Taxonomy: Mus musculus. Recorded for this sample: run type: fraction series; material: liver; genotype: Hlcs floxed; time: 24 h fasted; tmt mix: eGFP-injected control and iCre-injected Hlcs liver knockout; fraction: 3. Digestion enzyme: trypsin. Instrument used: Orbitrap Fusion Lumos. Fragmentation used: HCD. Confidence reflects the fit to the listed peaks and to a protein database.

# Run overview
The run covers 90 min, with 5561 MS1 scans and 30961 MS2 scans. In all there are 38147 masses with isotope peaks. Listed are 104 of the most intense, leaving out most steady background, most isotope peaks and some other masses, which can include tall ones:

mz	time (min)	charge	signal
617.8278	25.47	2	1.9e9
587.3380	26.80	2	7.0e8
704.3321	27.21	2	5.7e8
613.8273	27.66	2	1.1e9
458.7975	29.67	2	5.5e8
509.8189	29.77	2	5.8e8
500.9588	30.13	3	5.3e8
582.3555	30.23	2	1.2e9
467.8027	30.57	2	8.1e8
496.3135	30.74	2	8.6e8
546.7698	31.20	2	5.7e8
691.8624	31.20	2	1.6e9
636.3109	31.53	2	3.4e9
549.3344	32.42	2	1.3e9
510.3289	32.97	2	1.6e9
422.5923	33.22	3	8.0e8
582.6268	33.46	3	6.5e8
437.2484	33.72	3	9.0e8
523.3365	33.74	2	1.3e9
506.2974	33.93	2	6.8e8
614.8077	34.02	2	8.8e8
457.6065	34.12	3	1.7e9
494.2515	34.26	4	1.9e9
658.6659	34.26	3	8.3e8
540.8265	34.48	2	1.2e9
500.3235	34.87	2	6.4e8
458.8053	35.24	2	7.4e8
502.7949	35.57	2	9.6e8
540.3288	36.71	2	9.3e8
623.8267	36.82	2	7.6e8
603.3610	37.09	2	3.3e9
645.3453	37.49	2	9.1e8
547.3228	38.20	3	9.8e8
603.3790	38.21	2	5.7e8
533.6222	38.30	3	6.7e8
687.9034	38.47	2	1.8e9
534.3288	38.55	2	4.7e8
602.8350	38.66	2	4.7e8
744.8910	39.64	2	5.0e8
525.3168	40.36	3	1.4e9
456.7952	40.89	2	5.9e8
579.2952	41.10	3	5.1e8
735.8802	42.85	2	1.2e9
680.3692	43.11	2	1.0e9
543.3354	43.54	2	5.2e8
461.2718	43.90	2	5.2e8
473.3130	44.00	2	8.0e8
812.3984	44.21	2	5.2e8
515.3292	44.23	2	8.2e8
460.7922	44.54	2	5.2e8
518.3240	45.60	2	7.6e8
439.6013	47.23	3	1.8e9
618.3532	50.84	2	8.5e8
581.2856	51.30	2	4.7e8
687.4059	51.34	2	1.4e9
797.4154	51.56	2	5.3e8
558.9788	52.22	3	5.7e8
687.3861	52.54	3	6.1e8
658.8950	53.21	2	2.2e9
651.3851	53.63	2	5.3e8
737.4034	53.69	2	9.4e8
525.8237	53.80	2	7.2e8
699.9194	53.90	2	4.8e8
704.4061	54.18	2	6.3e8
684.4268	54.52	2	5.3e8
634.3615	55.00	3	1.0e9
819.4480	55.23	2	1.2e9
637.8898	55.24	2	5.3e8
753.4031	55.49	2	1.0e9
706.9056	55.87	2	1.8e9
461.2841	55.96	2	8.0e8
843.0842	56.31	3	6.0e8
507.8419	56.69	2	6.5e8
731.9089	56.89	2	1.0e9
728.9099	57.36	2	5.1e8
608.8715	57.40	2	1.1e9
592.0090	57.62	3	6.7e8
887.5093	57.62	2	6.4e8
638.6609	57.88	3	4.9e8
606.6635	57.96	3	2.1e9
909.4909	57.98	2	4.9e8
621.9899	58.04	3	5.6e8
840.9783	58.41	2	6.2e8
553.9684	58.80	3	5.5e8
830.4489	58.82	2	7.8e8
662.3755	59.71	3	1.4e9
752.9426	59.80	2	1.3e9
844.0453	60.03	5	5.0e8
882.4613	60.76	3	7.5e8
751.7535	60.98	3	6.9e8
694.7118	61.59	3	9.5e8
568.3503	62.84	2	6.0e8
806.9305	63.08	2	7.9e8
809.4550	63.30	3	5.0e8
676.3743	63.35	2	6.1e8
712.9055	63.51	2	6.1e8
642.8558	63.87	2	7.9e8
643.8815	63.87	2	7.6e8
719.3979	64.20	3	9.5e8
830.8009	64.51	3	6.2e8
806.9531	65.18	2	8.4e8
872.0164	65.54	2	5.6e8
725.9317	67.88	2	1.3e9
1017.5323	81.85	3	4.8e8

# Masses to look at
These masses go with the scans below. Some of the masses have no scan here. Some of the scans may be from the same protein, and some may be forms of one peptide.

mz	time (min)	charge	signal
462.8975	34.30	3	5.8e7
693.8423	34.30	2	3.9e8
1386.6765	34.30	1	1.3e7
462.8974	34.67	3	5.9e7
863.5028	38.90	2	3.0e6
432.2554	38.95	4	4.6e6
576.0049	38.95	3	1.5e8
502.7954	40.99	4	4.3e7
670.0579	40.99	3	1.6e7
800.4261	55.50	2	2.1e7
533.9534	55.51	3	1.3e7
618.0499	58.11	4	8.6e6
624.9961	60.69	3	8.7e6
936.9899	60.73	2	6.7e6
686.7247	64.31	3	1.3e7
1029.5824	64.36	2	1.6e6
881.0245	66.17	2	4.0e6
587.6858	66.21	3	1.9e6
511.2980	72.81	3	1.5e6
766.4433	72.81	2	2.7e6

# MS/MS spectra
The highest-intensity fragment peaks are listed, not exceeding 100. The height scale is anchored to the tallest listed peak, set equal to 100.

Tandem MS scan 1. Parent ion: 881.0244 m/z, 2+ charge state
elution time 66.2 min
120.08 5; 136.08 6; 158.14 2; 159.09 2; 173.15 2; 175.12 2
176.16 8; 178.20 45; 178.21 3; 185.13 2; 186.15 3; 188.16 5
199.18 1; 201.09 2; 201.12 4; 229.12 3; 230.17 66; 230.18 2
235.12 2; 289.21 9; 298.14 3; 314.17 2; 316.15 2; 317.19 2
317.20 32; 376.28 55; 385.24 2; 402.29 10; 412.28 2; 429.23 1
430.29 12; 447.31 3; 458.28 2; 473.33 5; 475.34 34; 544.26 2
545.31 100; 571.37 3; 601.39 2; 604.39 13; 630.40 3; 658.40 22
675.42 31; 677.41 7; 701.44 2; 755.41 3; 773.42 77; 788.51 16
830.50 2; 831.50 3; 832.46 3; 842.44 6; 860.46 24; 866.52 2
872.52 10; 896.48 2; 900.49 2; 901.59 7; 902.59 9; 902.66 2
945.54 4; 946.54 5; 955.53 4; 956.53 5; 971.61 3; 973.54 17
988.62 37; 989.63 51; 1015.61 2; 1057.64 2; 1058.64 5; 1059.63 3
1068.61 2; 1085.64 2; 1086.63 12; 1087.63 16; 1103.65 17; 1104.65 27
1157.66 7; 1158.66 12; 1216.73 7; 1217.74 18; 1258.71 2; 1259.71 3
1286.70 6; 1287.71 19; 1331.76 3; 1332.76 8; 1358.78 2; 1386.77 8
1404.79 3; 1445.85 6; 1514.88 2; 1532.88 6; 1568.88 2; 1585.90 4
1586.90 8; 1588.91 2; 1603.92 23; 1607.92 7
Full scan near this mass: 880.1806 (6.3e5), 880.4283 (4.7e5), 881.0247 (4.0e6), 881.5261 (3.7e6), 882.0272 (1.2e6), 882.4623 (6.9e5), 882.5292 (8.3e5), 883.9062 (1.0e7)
Potential peptides:
- [TMT6plex]-SLDLDSIIAEVK[TMT6plex] - near certain
Fragment matches: 376.28 -> y1, 475.34 -> y2, 604.39 -> y3, 675.42 -> y4, 788.51 -> y5, 901.59 -> y6, 988.62 -> y7, 1103.65 -> y8, 1216.73 -> y9, 1331.76 -> y10, 317.20 -> b1, 430.29 -> b2, 545.31 -> b3, 658.40 -> b4, 773.42 -> b5, 860.46 -> b6, 973.54 -> b7, 1086.63 -> b8, 1157.66 -> b9, 1286.70 -> b10, 1085.64 -> y8-H2O, 412.28 -> b2-H2O, 755.41 -> b5-H2O, 842.44 -> b6-H2O, 955.53 -> b7-H2O, 1068.61 -> b8-H2O, 289.21 -> a1, 402.29 -> a2, 630.40 -> a4, 832.46 -> a6, 945.54 -> a7, 1258.71 -> a10, 185.13 -> int(IA), 201.09 -> int(AE), 201.12 -> int(SI), 229.12 -> int(LD), 298.14 -> int(LDS-H2O), 314.17 -> int(IAE), 316.15 -> int(LDS), 385.24 -> int(SIIA), 429.23 -> int(LDSI), 230.17 -> whole tag, 946.54 -> a7 13C, 956.53 -> b7-H2O 13C

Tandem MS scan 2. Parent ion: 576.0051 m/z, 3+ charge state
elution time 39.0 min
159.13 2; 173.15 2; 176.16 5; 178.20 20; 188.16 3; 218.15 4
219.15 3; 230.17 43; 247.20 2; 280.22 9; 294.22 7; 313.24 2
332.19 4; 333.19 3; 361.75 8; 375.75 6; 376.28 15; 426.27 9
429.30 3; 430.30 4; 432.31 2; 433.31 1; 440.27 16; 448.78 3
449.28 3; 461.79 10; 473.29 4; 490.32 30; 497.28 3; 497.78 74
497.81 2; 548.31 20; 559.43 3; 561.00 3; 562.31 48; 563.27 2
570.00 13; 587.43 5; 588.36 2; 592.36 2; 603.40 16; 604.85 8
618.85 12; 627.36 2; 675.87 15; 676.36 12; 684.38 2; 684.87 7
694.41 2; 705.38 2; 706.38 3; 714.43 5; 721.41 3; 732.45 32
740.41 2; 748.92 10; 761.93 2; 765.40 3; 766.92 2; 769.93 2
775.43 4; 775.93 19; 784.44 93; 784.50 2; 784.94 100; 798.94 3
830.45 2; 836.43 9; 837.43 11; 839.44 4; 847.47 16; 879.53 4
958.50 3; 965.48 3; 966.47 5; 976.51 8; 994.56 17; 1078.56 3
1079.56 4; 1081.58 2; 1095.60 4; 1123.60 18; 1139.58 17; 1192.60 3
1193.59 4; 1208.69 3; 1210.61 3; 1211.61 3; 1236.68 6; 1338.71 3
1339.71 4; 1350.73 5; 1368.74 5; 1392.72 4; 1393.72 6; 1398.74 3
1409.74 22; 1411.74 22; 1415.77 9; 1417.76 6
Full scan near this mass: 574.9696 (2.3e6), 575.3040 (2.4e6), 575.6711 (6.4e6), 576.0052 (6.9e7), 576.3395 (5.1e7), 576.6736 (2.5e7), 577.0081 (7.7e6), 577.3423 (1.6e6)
Potential peptides:
- [TMT6plex]-K[TMT6plex]YEDEINK[TMT6plex] - near certain
Fragment matches: 376.28 -> y1, 490.32 -> y2, 603.40 -> y3, 732.45 -> y4, 847.47 -> y5, 976.51 -> y6, 1139.58 -> y7, 587.43 -> b1, 294.22 -> b1++, 375.75 -> b2++, 879.53 -> b3, 440.27 -> b3++, 994.56 -> b4, 497.78 -> b4++, 1123.60 -> b5, 562.31 -> b5++, 1236.68 -> b6, 618.85 -> b6++, 1350.73 -> b7, 675.87 -> b7++, 473.29 -> y2-NH3, 714.43 -> y4-H2O, 830.45 -> y5-NH3, 958.50 -> y6-H2O, 559.43 -> a1, 1095.60 -> a5, 1208.69 -> a6, 570.00 -> precursor-H2O+++, 230.17 -> whole tag

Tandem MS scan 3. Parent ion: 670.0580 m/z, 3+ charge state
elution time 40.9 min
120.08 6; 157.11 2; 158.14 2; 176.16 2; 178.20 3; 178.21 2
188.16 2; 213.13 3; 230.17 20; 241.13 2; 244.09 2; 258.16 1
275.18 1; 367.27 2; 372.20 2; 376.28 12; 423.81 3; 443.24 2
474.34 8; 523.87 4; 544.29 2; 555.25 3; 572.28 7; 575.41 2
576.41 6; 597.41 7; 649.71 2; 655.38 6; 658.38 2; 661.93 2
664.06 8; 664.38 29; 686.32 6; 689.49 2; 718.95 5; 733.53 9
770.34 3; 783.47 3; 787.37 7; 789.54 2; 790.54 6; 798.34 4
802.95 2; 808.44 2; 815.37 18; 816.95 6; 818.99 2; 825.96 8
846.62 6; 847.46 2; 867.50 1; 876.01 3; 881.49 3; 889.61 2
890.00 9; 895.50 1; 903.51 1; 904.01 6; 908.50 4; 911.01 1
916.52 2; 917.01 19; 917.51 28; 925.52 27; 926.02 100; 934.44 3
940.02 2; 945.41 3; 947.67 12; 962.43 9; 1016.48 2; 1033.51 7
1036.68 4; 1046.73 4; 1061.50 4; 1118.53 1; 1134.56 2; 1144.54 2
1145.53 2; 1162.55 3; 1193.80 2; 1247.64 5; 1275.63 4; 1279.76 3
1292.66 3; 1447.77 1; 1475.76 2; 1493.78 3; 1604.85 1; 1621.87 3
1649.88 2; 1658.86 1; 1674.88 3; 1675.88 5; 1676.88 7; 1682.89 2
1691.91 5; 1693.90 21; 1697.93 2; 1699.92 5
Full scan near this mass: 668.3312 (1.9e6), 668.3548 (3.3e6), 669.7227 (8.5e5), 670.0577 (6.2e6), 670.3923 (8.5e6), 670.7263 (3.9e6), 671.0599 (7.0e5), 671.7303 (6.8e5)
Potential peptides:
- RTNAENEFVTIK[TMT6plex]K[TMT6plex] - near certain
Fragment matches: 376.28 -> y1, 733.53 -> y2, 367.27 -> y2++, 846.62 -> y3, 423.81 -> y3++, 947.67 -> y4, 474.34 -> y4++, 1046.73 -> y5, 523.87 -> y5++, 1193.80 -> y6, 597.41 -> y6++, 661.93 -> y7++, 718.95 -> y8++, 783.47 -> y9++, 818.99 -> y10++, 876.01 -> y11++, 258.16 -> b2, 372.20 -> b3, 443.24 -> b4, 572.28 -> b5, 686.32 -> b6, 815.37 -> b7, 962.43 -> b8, 1061.50 -> b9, 1162.55 -> b10, 1275.63 -> b11, 816.95 -> b12++, 867.50 -> y11-NH3++, 241.13 -> b2-NH3, 555.25 -> b5-NH3, 798.34 -> b7-NH3, 945.41 -> b8-NH3, 1144.54 -> b10-H2O, 1145.53 -> b10-NH3, 808.44 -> b12-NH3++, 544.29 -> a5, 787.37 -> a7, 934.44 -> a8, 1033.51 -> a9, 1134.56 -> a10, 1247.64 -> a11, 664.06 -> precursor-H2O+++, 664.38 -> precursor-NH3+++, 120.08 -> immonium F, 230.17 -> whole tag

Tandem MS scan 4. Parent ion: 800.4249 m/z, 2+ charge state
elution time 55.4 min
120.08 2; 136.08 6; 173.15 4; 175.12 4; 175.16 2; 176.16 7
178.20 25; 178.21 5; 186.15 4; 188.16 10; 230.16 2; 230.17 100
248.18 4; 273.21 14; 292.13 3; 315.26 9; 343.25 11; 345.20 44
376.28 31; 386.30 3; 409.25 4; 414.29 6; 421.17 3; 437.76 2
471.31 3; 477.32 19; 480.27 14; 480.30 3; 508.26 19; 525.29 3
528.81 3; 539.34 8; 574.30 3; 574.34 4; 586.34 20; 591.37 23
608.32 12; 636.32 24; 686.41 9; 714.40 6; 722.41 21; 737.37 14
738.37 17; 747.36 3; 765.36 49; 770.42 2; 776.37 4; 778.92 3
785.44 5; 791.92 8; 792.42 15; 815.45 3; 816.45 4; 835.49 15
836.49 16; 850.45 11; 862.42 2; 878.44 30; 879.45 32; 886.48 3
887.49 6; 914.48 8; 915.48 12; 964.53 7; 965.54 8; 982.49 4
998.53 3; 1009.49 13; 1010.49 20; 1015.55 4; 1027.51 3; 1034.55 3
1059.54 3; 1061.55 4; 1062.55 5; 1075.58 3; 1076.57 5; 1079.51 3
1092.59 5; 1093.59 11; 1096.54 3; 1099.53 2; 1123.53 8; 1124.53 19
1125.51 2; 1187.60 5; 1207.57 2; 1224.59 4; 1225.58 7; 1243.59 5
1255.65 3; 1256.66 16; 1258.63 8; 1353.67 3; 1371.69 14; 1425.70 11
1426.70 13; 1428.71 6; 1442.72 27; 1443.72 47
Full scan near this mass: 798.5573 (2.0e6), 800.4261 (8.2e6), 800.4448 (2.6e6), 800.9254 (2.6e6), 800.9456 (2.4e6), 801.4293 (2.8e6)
Potential peptides:
- [TMT6plex]-DYQELMNTK[TMT6plex] - near certain
Fragment matches: 376.28 -> y1, 477.32 -> y2, 591.37 -> y3, 722.41 -> y4, 835.49 -> y5, 964.53 -> y6, 1092.59 -> y7, 1255.65 -> y8, 345.20 -> b1, 508.26 -> b2, 636.32 -> b3, 765.36 -> b4, 878.44 -> b5, 1009.49 -> b6, 1123.53 -> b7, 574.34 -> y3-NH3, 409.25 -> y5-H2O++, 480.27 -> a2, 608.32 -> a3, 737.37 -> a4, 850.45 -> a5, 421.17 -> int(YQE), 136.08 -> immonium Y, 230.17 -> whole tag, 836.49 -> y5 13C, 879.45 -> b5 13C, 965.54 -> y6 13C
Apparently also in the isolation window: [TMT6plex]-LAGDQAEFYK[TMT6plex] [z=2] - 414.29 -> b2, 471.31 -> b3, 539.34 -> y2, 586.34 -> b4, 686.41 -> y3, 714.40 -> b5, 785.44 -> b6, 815.45 -> y4, 886.48 -> y5, 914.48 -> b7, 1061.55 -> b8

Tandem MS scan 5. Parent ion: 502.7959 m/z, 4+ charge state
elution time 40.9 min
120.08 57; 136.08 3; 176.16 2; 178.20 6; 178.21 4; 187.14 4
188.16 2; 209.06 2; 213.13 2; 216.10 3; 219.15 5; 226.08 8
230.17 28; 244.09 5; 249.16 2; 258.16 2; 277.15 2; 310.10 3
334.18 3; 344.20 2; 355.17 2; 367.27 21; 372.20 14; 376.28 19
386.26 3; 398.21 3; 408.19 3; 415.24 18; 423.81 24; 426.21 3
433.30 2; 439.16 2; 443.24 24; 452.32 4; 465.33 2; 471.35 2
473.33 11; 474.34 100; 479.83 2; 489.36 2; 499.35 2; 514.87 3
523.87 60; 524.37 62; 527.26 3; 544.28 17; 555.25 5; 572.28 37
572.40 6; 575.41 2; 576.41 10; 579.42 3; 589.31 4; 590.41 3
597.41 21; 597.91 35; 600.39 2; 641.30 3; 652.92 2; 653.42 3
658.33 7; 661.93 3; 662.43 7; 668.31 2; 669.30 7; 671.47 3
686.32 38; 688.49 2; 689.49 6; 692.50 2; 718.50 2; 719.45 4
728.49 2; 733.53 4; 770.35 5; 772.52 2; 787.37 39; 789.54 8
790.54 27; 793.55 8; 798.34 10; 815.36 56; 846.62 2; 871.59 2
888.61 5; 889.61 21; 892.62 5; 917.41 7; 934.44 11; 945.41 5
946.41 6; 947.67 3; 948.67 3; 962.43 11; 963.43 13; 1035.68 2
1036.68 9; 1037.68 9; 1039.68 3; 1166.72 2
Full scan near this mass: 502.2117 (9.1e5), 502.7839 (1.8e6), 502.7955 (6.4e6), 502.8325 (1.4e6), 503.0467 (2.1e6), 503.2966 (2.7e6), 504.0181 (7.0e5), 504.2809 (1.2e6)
The same neutral mass as scan 3, in a different charge state and at about the same time. Recurring here: scan 3's y2++, y3, y3++, y4, y4++, y5++, y6++ and y7++.
Potential peptides:
- RTNAENEFVTIK[TMT6plex]K[TMT6plex] - near certain
Fragment matches: 376.28 -> y1, 733.53 -> y2, 367.27 -> y2++, 846.62 -> y3, 423.81 -> y3++, 947.67 -> y4, 474.34 -> y4++, 523.87 -> y5++, 597.41 -> y6++, 661.93 -> y7++, 258.16 -> b2, 372.20 -> b3, 443.24 -> b4, 572.28 -> b5, 686.32 -> b6, 815.36 -> b7, 408.19 -> b7++, 962.43 -> b8, 465.33 -> y4-H2O++, 514.87 -> y5-H2O++, 652.92 -> y7-H2O++, 355.17 -> b3-NH3, 426.21 -> b4-NH3, 555.25 -> b5-NH3, 668.31 -> b6-H2O, 669.30 -> b6-NH3, 798.34 -> b7-NH3, 945.41 -> b8-NH3, 344.20 -> a3, 415.24 -> a4, 544.28 -> a5, 658.33 -> a6, 787.37 -> a7, 934.44 -> a8, 216.10 -> int(TN), 226.08 -> int(EN-H2O), 244.09 -> int(EN), 471.35 -> int(IK[TMT6plex]), 572.40 -> int(TIK[TMT6plex]), 671.47 -> int(VTIK[TMT6plex]), 120.08 -> immonium F, 230.17 -> whole tag, 524.37 -> y5++ 13C, 653.42 -> y7-H2O++ 13C, 946.41 -> b8-NH3 13C, 948.67 -> y4 13C, 963.43 -> b8 13C

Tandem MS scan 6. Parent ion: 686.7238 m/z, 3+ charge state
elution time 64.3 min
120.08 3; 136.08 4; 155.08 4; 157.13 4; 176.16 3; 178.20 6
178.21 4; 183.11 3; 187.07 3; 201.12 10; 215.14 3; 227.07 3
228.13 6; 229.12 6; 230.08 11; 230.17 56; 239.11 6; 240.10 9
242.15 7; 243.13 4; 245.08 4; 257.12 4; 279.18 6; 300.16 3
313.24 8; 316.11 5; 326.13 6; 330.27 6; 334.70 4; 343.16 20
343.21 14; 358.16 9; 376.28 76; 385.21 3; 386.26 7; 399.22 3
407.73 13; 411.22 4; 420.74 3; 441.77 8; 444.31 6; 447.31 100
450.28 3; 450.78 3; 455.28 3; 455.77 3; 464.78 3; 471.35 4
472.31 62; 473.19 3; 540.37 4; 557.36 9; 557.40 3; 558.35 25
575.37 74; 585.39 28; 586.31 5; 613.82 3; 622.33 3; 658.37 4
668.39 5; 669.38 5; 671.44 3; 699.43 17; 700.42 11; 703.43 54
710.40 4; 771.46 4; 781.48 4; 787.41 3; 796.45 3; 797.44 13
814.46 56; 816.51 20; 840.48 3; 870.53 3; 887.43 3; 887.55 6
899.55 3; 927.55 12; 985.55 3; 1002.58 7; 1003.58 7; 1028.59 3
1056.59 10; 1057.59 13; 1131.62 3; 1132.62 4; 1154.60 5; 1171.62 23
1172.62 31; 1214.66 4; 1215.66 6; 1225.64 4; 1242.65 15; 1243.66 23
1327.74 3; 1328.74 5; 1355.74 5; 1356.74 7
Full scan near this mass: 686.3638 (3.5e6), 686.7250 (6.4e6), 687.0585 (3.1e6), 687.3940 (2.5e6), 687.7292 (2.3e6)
Potential peptides:
- NK[TMT6plex]LNDLEDALQQAK[TMT6plex] - near certain
Fragment matches: 376.28 -> y1, 447.31 -> y2, 575.37 -> y3, 703.43 -> y4, 816.51 -> y5, 887.55 -> y6, 1002.58 -> y7, 1131.62 -> y8, 472.31 -> b2, 585.39 -> b3, 699.43 -> b4, 814.46 -> b5, 407.73 -> b5++, 927.55 -> b6, 1056.59 -> b7, 1171.62 -> b8, 586.31 -> b8++, 1242.65 -> b9, 1355.74 -> b10, 557.36 -> y3-H2O, 558.35 -> y3-NH3, 870.53 -> y6-NH3, 985.55 -> y7-NH3, 455.28 -> b2-NH3, 796.45 -> b5-H2O, 797.44 -> b5-NH3, 399.22 -> b5-NH3++, 455.77 -> b6-NH3++, 1154.60 -> b8-NH3, 1225.64 -> b9-NH3, 444.31 -> a2, 557.40 -> a3, 671.44 -> a4, 899.55 -> a6, 1028.59 -> a7, 1214.66 -> a9, 1327.74 -> a10, 187.07 -> int(DA), 201.12 -> int(DL-CO), 215.14 -> int(LE-CO), 227.07 -> int(ED-H2O), 228.13 -> int(LN), 229.12 -> int(DL), 230.08 -> int(ND), 242.15 -> int(LQ), 243.13 -> int(LE), 245.08 -> int(ED), 257.12 -> int(QQ), 300.16 -> int(DAL), 316.11 -> int(EDA), 343.16 -> int(LND), 358.16 -> int(DLE), 471.35 -> int(K[TMT6plex]L), 473.19 -> int(DLED), 700.42 -> int(K[TMT6plex]LND), 230.17 -> whole tag, 1003.58 -> y7 13C, 1132.62 -> y8 13C, 1172.62 -> b8 13C, 1356.74 -> b10 13C

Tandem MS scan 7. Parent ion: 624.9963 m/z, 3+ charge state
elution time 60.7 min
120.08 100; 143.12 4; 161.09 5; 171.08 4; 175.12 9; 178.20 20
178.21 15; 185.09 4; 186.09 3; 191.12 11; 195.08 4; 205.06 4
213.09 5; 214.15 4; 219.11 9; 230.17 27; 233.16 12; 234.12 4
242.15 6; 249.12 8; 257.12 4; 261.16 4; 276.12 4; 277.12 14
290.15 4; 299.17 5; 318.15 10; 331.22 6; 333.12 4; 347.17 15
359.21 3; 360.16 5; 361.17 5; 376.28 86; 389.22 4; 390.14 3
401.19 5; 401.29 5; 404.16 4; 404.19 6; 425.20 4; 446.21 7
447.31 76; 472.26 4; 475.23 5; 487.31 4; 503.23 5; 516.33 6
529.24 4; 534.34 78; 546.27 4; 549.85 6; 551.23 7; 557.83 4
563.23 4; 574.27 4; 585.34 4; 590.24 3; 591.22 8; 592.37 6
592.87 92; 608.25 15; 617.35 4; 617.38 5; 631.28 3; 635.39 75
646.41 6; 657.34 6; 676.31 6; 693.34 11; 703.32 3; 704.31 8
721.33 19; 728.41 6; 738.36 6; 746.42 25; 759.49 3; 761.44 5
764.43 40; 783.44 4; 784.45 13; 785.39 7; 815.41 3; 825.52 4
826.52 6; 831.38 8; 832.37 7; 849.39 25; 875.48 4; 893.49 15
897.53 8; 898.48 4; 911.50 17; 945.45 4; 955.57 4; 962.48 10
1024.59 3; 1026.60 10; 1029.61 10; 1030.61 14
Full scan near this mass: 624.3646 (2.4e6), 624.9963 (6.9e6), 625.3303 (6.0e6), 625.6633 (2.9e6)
Potential peptides:
- FAGQM[Oxidation]GIQLFETSAK[TMT6plex] - near certain
Fragment matches: 376.28 -> y1, 447.31 -> y2, 534.34 -> y3, 635.39 -> y4, 764.43 -> y5, 911.50 -> y6, 1024.59 -> y7, 219.11 -> b2, 404.19 -> b4, 551.23 -> b5, 608.25 -> b6, 721.33 -> b7, 849.39 -> b8, 962.48 -> b9, 516.33 -> y3-H2O, 617.38 -> y4-H2O, 746.42 -> y5-H2O, 893.49 -> y6-H2O, 590.24 -> b6-H2O, 591.22 -> b6-NH3, 657.34 -> b7-CH4SO, 703.32 -> b7-H2O, 704.31 -> b7-NH3, 785.39 -> b8-CH4SO, 831.38 -> b8-H2O, 832.37 -> b8-NH3, 898.48 -> b9-CH4SO, 945.45 -> b9-NH3, 191.12 -> a2, 693.34 -> a7, 186.09 -> int(GQ), 205.06 -> int(M[Oxidation]G), 214.15 -> int(IQ-CO), 233.16 -> int(LF-CO), 242.15 -> int(IQ), 249.12 -> int(FE-CO), 257.12 -> int(AGQ), 261.16 -> int(LF), 277.12 -> int(FE), 299.17 -> int(GIQ), 318.15 -> int(M[Oxidation]GI), 333.12 -> int(GQM[Oxidation]), 389.22 -> int(QLF), 390.14 -> int(GQM[Oxidation]G), 404.16 -> int(AGQM[Oxidation]), 446.21 -> int(QM[Oxidation]GI), 120.08 -> immonium F, 230.17 -> whole tag

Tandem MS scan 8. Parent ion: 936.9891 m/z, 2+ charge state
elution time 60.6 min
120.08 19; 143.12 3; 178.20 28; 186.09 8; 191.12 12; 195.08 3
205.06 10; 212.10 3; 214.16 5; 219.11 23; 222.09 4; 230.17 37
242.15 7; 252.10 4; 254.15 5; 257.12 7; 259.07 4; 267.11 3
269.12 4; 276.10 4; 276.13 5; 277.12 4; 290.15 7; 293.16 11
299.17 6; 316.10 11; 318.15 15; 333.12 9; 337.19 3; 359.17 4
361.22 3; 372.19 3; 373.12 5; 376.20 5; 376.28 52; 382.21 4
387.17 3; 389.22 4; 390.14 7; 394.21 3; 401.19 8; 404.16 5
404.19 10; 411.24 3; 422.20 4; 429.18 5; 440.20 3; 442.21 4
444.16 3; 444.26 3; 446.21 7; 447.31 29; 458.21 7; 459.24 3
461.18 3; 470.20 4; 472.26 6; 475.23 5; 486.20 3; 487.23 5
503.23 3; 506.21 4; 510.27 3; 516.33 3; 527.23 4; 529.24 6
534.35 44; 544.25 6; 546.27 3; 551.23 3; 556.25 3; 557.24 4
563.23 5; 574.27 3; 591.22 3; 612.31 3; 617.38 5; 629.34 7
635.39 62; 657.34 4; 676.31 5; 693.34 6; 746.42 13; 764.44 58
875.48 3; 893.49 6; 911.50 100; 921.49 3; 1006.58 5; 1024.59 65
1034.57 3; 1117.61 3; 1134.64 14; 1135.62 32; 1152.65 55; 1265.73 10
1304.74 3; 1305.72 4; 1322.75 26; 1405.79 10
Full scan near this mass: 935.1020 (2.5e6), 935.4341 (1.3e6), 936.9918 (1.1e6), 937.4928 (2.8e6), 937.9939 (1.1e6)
The same neutral mass as scan 7, at another charge and at about the same time. The peaks in common include scan 7's b5, y1, y2, y3, y4, y5, y6 and y7.
Potential peptides:
- FAGQM[Oxidation]GIQLFETSAK[TMT6plex] - near certain
Fragment matches: 376.28 -> y1, 447.31 -> y2, 534.35 -> y3, 635.39 -> y4, 764.44 -> y5, 911.50 -> y6, 1024.59 -> y7, 1152.65 -> y8, 1265.73 -> y9, 1322.75 -> y10, 219.11 -> b2, 276.13 -> b3, 404.19 -> b4, 551.23 -> b5, 516.33 -> y3-H2O, 617.38 -> y4-H2O, 746.42 -> y5-H2O, 893.49 -> y6-H2O, 1006.58 -> y7-H2O, 1134.64 -> y8-H2O, 1135.62 -> y8-NH3, 1304.74 -> y10-H2O, 1305.72 -> y10-NH3, 1405.79 -> y11-CH4SO, 387.17 -> b4-NH3, 487.23 -> b5-CH4SO, 544.25 -> b6-CH4SO, 591.22 -> b6-NH3, 657.34 -> b7-CH4SO, 191.12 -> a2, 376.20 -> a4, 186.09 -> int(GQ), 205.06 -> int(M[Oxidation]G), 214.16 -> int(IQ-CO), 242.15 -> int(IQ), 257.12 -> int(AGQ), 276.10 -> int(QM[Oxidation]), 277.12 -> int(FE), 299.17 -> int(GIQ), 318.15 -> int(M[Oxidation]GI), 333.12 -> int(GQM[Oxidation]), 389.22 -> int(QLF), 390.14 -> int(GQM[Oxidation]G), 404.16 -> int(AGQM[Oxidation]), 446.21 -> int(QM[Oxidation]GI), 120.08 -> immonium F, 230.17 -> whole tag

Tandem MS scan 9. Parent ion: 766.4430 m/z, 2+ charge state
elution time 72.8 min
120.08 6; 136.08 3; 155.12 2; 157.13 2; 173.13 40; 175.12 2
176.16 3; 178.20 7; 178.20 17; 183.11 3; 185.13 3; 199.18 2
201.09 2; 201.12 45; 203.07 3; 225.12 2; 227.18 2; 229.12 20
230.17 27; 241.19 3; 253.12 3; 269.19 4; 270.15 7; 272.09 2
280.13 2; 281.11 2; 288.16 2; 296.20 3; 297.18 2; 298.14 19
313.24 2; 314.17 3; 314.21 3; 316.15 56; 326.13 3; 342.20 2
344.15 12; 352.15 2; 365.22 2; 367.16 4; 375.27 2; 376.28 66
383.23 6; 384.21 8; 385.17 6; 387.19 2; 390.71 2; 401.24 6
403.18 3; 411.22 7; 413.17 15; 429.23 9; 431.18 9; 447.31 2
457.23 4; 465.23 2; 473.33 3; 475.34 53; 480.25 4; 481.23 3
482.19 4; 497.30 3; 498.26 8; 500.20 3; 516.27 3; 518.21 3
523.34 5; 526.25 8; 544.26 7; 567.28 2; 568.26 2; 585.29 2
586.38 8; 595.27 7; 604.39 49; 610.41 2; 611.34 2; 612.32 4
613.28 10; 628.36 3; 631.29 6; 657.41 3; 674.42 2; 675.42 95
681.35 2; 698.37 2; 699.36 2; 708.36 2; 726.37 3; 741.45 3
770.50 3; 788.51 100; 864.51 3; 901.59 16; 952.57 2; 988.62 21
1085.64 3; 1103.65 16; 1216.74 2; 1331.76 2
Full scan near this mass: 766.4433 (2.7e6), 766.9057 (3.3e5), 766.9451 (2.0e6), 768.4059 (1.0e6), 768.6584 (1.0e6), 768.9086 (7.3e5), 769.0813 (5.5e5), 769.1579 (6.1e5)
Against scan 1, this peptide measures about 229.16 Da lighter. The peaks in common include scan 1's y3, y4, y5, y6, y7, y8, y9 and y10. Moved by the same mass: that scan's b2 to 201.12, b3 to 316.15, b4 to 429.23, b5 to 544.26, b6 to 631.29.
Potential peptides:
- SLDLDSIIAEVK[TMT6plex] - near certain
Fragment matches: 376.28 -> y1, 475.34 -> y2, 604.39 -> y3, 675.42 -> y4, 788.51 -> y5, 901.59 -> y6, 988.62 -> y7, 1103.65 -> y8, 1216.74 -> y9, 1331.76 -> y10, 201.12 -> b2, 316.15 -> b3, 429.23 -> b4, 544.26 -> b5, 631.29 -> b6, 586.38 -> y3-H2O, 657.41 -> y4-H2O, 770.50 -> y5-H2O, 1085.64 -> y8-H2O, 183.11 -> b2-H2O, 298.14 -> b3-H2O, 411.22 -> b4-H2O, 526.25 -> b5-H2O, 613.28 -> b6-H2O, 726.37 -> b7-H2O, 173.13 -> a2, 288.16 -> a3, 401.24 -> a4, 516.27 -> a5, 157.13 -> int(IA-CO), 185.13 -> int(IA), 199.18 -> int(II-CO), 201.09 -> int(AE), 203.07 -> int(DS), 227.18 -> int(II), 229.12 -> int(LD), 296.20 -> int(SII-H2O), 314.17 -> int(IAE), 314.21 -> int(SII), 342.20 -> int(LDL), 344.15 -> int(DLD), 431.18 -> int(DLDS), 457.23 -> int(LDLD), 230.17 -> whole tag

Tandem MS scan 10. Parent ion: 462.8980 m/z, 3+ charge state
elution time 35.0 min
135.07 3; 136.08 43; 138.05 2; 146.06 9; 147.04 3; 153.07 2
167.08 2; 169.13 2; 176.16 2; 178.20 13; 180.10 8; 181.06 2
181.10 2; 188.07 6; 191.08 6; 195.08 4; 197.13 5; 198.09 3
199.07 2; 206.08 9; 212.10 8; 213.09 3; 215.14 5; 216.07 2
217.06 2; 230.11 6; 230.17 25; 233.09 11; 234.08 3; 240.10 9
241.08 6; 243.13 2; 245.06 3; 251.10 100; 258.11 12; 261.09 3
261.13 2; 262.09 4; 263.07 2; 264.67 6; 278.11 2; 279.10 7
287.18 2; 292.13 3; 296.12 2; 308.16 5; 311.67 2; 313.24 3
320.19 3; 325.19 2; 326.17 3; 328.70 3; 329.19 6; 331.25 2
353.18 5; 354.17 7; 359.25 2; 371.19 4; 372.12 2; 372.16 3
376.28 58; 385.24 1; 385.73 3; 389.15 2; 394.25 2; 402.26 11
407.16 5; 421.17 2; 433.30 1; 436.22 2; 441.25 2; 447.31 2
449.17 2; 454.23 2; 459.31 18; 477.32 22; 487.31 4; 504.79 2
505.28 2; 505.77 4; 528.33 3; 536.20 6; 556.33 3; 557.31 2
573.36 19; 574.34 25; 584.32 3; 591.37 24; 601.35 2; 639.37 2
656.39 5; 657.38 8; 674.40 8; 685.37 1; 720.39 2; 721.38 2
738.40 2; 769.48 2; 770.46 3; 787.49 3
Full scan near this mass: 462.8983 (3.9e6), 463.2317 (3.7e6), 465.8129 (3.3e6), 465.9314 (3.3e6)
Against scan 4, the neutral mass is about 213.16 Da lighter. The peaks in common include that scan's y1, y2 and y3.
Potential peptides:
- DYQELM[Oxidation]NTK[TMT6plex] - near certain
Fragment matches: 376.28 -> y1, 477.32 -> y2, 591.37 -> y3, 738.40 -> y4, 279.10 -> b2, 407.16 -> b3, 536.20 -> b4, 359.25 -> y1-NH3, 459.31 -> y2-H2O, 573.36 -> y3-H2O, 574.34 -> y3-NH3, 287.18 -> y3-H2O++, 674.40 -> y4-CH4SO, 720.39 -> y4-H2O, 721.38 -> y4-NH3, 787.49 -> y5-CH4SO, 261.09 -> b2-H2O, 389.15 -> b3-H2O, 251.10 -> a2, 215.14 -> int(EL-CO), 230.11 -> int(QE-CO), 240.10 -> int(QE-H2O), 243.13 -> int(EL), 258.11 -> int(QE), 261.13 -> int(LM[Oxidation]), 262.09 -> int(M[Oxidation]N), 292.13 -> int(YQ), 353.18 -> int(QEL-H2O), 371.19 -> int(QEL), 421.17 -> int(YQE), 136.08 -> immonium Y, 230.17 -> whole tag

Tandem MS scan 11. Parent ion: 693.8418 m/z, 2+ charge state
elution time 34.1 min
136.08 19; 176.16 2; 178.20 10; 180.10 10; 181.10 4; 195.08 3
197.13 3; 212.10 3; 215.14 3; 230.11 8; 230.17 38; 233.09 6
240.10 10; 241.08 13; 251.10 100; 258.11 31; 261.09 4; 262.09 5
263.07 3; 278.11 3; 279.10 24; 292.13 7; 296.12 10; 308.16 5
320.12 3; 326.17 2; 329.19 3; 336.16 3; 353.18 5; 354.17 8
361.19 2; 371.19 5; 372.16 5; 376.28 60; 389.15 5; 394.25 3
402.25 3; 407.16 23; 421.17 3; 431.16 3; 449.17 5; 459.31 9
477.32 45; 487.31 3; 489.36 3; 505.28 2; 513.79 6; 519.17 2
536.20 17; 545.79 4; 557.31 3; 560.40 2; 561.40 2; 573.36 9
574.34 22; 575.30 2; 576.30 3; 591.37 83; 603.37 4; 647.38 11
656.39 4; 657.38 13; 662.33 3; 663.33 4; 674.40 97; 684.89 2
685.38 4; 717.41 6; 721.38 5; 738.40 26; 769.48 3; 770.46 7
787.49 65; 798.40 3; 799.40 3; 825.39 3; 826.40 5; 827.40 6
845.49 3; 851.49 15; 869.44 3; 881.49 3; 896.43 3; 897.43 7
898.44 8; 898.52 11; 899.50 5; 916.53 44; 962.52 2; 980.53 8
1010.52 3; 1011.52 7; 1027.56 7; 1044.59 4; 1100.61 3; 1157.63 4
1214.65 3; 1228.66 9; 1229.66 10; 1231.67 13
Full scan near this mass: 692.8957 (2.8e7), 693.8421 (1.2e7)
Same neutral mass as scan 10, at another charge. Shared peaks include scan 10's b2, b3, b4, y1, y2, y3 and y4.
Potential peptides:
- DYQELM[Oxidation]NTK[TMT6plex] - near certain
Fragment matches: 376.28 -> y1, 477.32 -> y2, 591.37 -> y3, 738.40 -> y4, 851.49 -> y5, 980.53 -> y6, 279.10 -> b2, 407.16 -> b3, 536.20 -> b4, 459.31 -> y2-H2O, 573.36 -> y3-H2O, 574.34 -> y3-NH3, 674.40 -> y4-CH4SO, 721.38 -> y4-NH3, 361.19 -> y4-NH3++, 787.49 -> y5-CH4SO, 916.53 -> y6-CH4SO, 962.52 -> y6-H2O, 1044.59 -> y7-CH4SO, 545.79 -> y7-H2O++, 261.09 -> b2-H2O, 389.15 -> b3-H2O, 519.17 -> b4-NH3, 251.10 -> a2, 230.11 -> int(QE-CO), 240.10 -> int(QE-H2O), 258.11 -> int(QE), 262.09 -> int(M[Oxidation]N), 292.13 -> int(YQ), 353.18 -> int(QEL-H2O), 371.19 -> int(QEL), 421.17 -> int(YQE), 136.08 -> immonium Y, 230.17 -> whole tag

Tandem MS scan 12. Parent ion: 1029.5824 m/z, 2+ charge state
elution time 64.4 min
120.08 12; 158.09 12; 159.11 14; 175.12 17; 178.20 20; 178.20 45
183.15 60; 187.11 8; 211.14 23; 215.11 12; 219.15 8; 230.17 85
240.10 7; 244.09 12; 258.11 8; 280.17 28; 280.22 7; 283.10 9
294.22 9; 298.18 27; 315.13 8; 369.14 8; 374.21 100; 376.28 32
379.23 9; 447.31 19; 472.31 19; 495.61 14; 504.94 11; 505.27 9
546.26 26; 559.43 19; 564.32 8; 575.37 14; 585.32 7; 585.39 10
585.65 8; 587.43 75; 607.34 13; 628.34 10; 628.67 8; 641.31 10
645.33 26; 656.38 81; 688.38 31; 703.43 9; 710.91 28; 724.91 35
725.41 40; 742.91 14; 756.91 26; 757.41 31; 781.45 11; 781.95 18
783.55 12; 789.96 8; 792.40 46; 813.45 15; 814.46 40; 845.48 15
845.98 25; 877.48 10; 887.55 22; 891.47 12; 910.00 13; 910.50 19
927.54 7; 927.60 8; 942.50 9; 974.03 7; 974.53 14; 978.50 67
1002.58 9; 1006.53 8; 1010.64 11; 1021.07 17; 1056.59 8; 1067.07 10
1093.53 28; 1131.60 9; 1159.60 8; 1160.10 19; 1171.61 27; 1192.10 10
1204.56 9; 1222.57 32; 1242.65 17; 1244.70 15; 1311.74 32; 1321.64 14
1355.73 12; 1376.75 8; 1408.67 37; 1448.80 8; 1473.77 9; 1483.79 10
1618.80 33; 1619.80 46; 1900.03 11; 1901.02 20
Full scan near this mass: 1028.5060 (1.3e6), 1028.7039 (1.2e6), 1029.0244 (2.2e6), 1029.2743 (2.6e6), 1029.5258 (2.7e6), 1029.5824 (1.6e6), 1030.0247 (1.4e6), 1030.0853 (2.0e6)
Same neutral mass as scan 6, in a different charge state and at about the same time. Shared peaks include scan 6's b9, b10, y1, y2, y3, y4, y6 and y7.
Potential peptides:
- NK[TMT6plex]LNDLEDALQQAK[TMT6plex] - very likely
Fragment matches: 376.28 -> y1, 447.31 -> y2, 575.37 -> y3, 703.43 -> y4, 887.55 -> y6, 1002.58 -> y7, 1244.70 -> y9, 1473.77 -> y11, 472.31 -> b2, 585.39 -> b3, 814.46 -> b5, 927.54 -> b6, 1056.59 -> b7, 1171.61 -> b8, 1242.65 -> b9, 1355.73 -> b10, 1483.79 -> b11, 1021.07 -> precursor-NH3++, 230.17 -> whole tag

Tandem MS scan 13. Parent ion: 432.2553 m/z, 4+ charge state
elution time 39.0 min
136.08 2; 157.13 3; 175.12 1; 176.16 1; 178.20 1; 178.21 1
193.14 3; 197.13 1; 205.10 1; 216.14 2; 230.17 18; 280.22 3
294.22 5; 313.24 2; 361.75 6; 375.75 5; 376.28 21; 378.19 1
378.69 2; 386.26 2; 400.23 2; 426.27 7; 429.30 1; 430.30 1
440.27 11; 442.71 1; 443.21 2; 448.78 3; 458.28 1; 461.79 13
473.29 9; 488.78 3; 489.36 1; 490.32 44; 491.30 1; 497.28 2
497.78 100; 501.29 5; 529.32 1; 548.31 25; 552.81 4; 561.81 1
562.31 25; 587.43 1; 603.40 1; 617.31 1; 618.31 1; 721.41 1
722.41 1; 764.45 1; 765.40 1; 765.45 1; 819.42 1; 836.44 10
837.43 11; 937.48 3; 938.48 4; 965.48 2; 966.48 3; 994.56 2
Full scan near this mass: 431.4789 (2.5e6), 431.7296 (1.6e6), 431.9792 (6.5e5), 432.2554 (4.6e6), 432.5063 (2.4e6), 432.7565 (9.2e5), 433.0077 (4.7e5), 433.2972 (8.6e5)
Same neutral mass as scan 2, in a different charge state and at about the same time. Recurring here: scan 2's b2++, b3++, b4, b4++, b5++, y1, y2 and y3.
Potential peptides:
- [TMT6plex]-K[TMT6plex]YEDEINK[TMT6plex] - near certain
Fragment matches: 376.28 -> y1, 490.32 -> y2, 603.40 -> y3, 587.43 -> b1, 294.22 -> b1++, 375.75 -> b2++, 440.27 -> b3++, 994.56 -> b4, 497.78 -> b4++, 562.31 -> b5++, 473.29 -> y2-NH3, 488.78 -> b4-H2O++, 136.08 -> immonium Y, 230.17 -> whole tag

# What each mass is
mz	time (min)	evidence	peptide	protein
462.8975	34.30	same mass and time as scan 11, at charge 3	DYQELM[Oxidation]NTK[TMT6plex]	KRT1 of Homo sapiens (or a close relative), a contaminant
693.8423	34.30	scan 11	DYQELM[Oxidation]NTK[TMT6plex]	KRT1 of Homo sapiens (or a close relative), a contaminant
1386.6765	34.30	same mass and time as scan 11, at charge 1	DYQELM[Oxidation]NTK[TMT6plex]	KRT1 of Homo sapiens (or a close relative), a contaminant
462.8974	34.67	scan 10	DYQELM[Oxidation]NTK[TMT6plex]	KRT1 of Homo sapiens (or a close relative), a contaminant
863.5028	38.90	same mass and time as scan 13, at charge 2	[TMT6plex]-K[TMT6plex]YEDEINK[TMT6plex]	KRT1 of Homo sapiens (or a close relative), a contaminant
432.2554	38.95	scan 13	[TMT6plex]-K[TMT6plex]YEDEINK[TMT6plex]	KRT1 of Homo sapiens (or a close relative), a contaminant
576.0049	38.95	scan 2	[TMT6plex]-K[TMT6plex]YEDEINK[TMT6plex]	KRT1 of Homo sapiens (or a close relative), a contaminant
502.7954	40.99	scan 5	RTNAENEFVTIK[TMT6plex]K[TMT6plex]	KRT1 of Homo sapiens (or a close relative), a contaminant
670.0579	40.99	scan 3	RTNAENEFVTIK[TMT6plex]K[TMT6plex]	KRT1 of Homo sapiens (or a close relative), a contaminant
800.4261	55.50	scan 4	[TMT6plex]-DYQELMNTK[TMT6plex]	KRT1 of Homo sapiens (or a close relative), a contaminant
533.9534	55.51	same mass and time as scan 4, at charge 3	[TMT6plex]-DYQELMNTK[TMT6plex]	KRT1 of Homo sapiens (or a close relative), a contaminant
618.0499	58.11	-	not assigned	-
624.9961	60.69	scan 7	FAGQM[Oxidation]GIQLFETSAK[TMT6plex]	Rab35
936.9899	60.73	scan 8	FAGQM[Oxidation]GIQLFETSAK[TMT6plex]	Rab35
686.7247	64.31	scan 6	NK[TMT6plex]LNDLEDALQQAK[TMT6plex]	KRT1 of Homo sapiens (or a close relative), a contaminant
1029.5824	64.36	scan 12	NK[TMT6plex]LNDLEDALQQAK[TMT6plex]	KRT1 of Homo sapiens (or a close relative), a contaminant
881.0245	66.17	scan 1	[TMT6plex]-SLDLDSIIAEVK[TMT6plex]	KRT1 of Homo sapiens (or a close relative), a contaminant
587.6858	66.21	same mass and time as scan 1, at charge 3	[TMT6plex]-SLDLDSIIAEVK[TMT6plex]	KRT1 of Homo sapiens (or a close relative), a contaminant
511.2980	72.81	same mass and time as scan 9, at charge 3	SLDLDSIIAEVK[TMT6plex]	KRT1 of Homo sapiens (or a close relative), a contaminant
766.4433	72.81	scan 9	SLDLDSIIAEVK[TMT6plex]	KRT1 of Homo sapiens (or a close relative), a contaminant

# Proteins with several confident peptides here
- Scans 1, 2, 3, 4, 5, 6, 9, 10, 11, 12 and 13: 5 peptides of Keratin, type II cytoskeletal 1 (KRT1, P04264, Homo sapiens), a common contaminant. These scans cover residues 269-289, 344-355, 442-455 and 464-472 of its 644 residues. 2 of the peptides could also come from a close relative.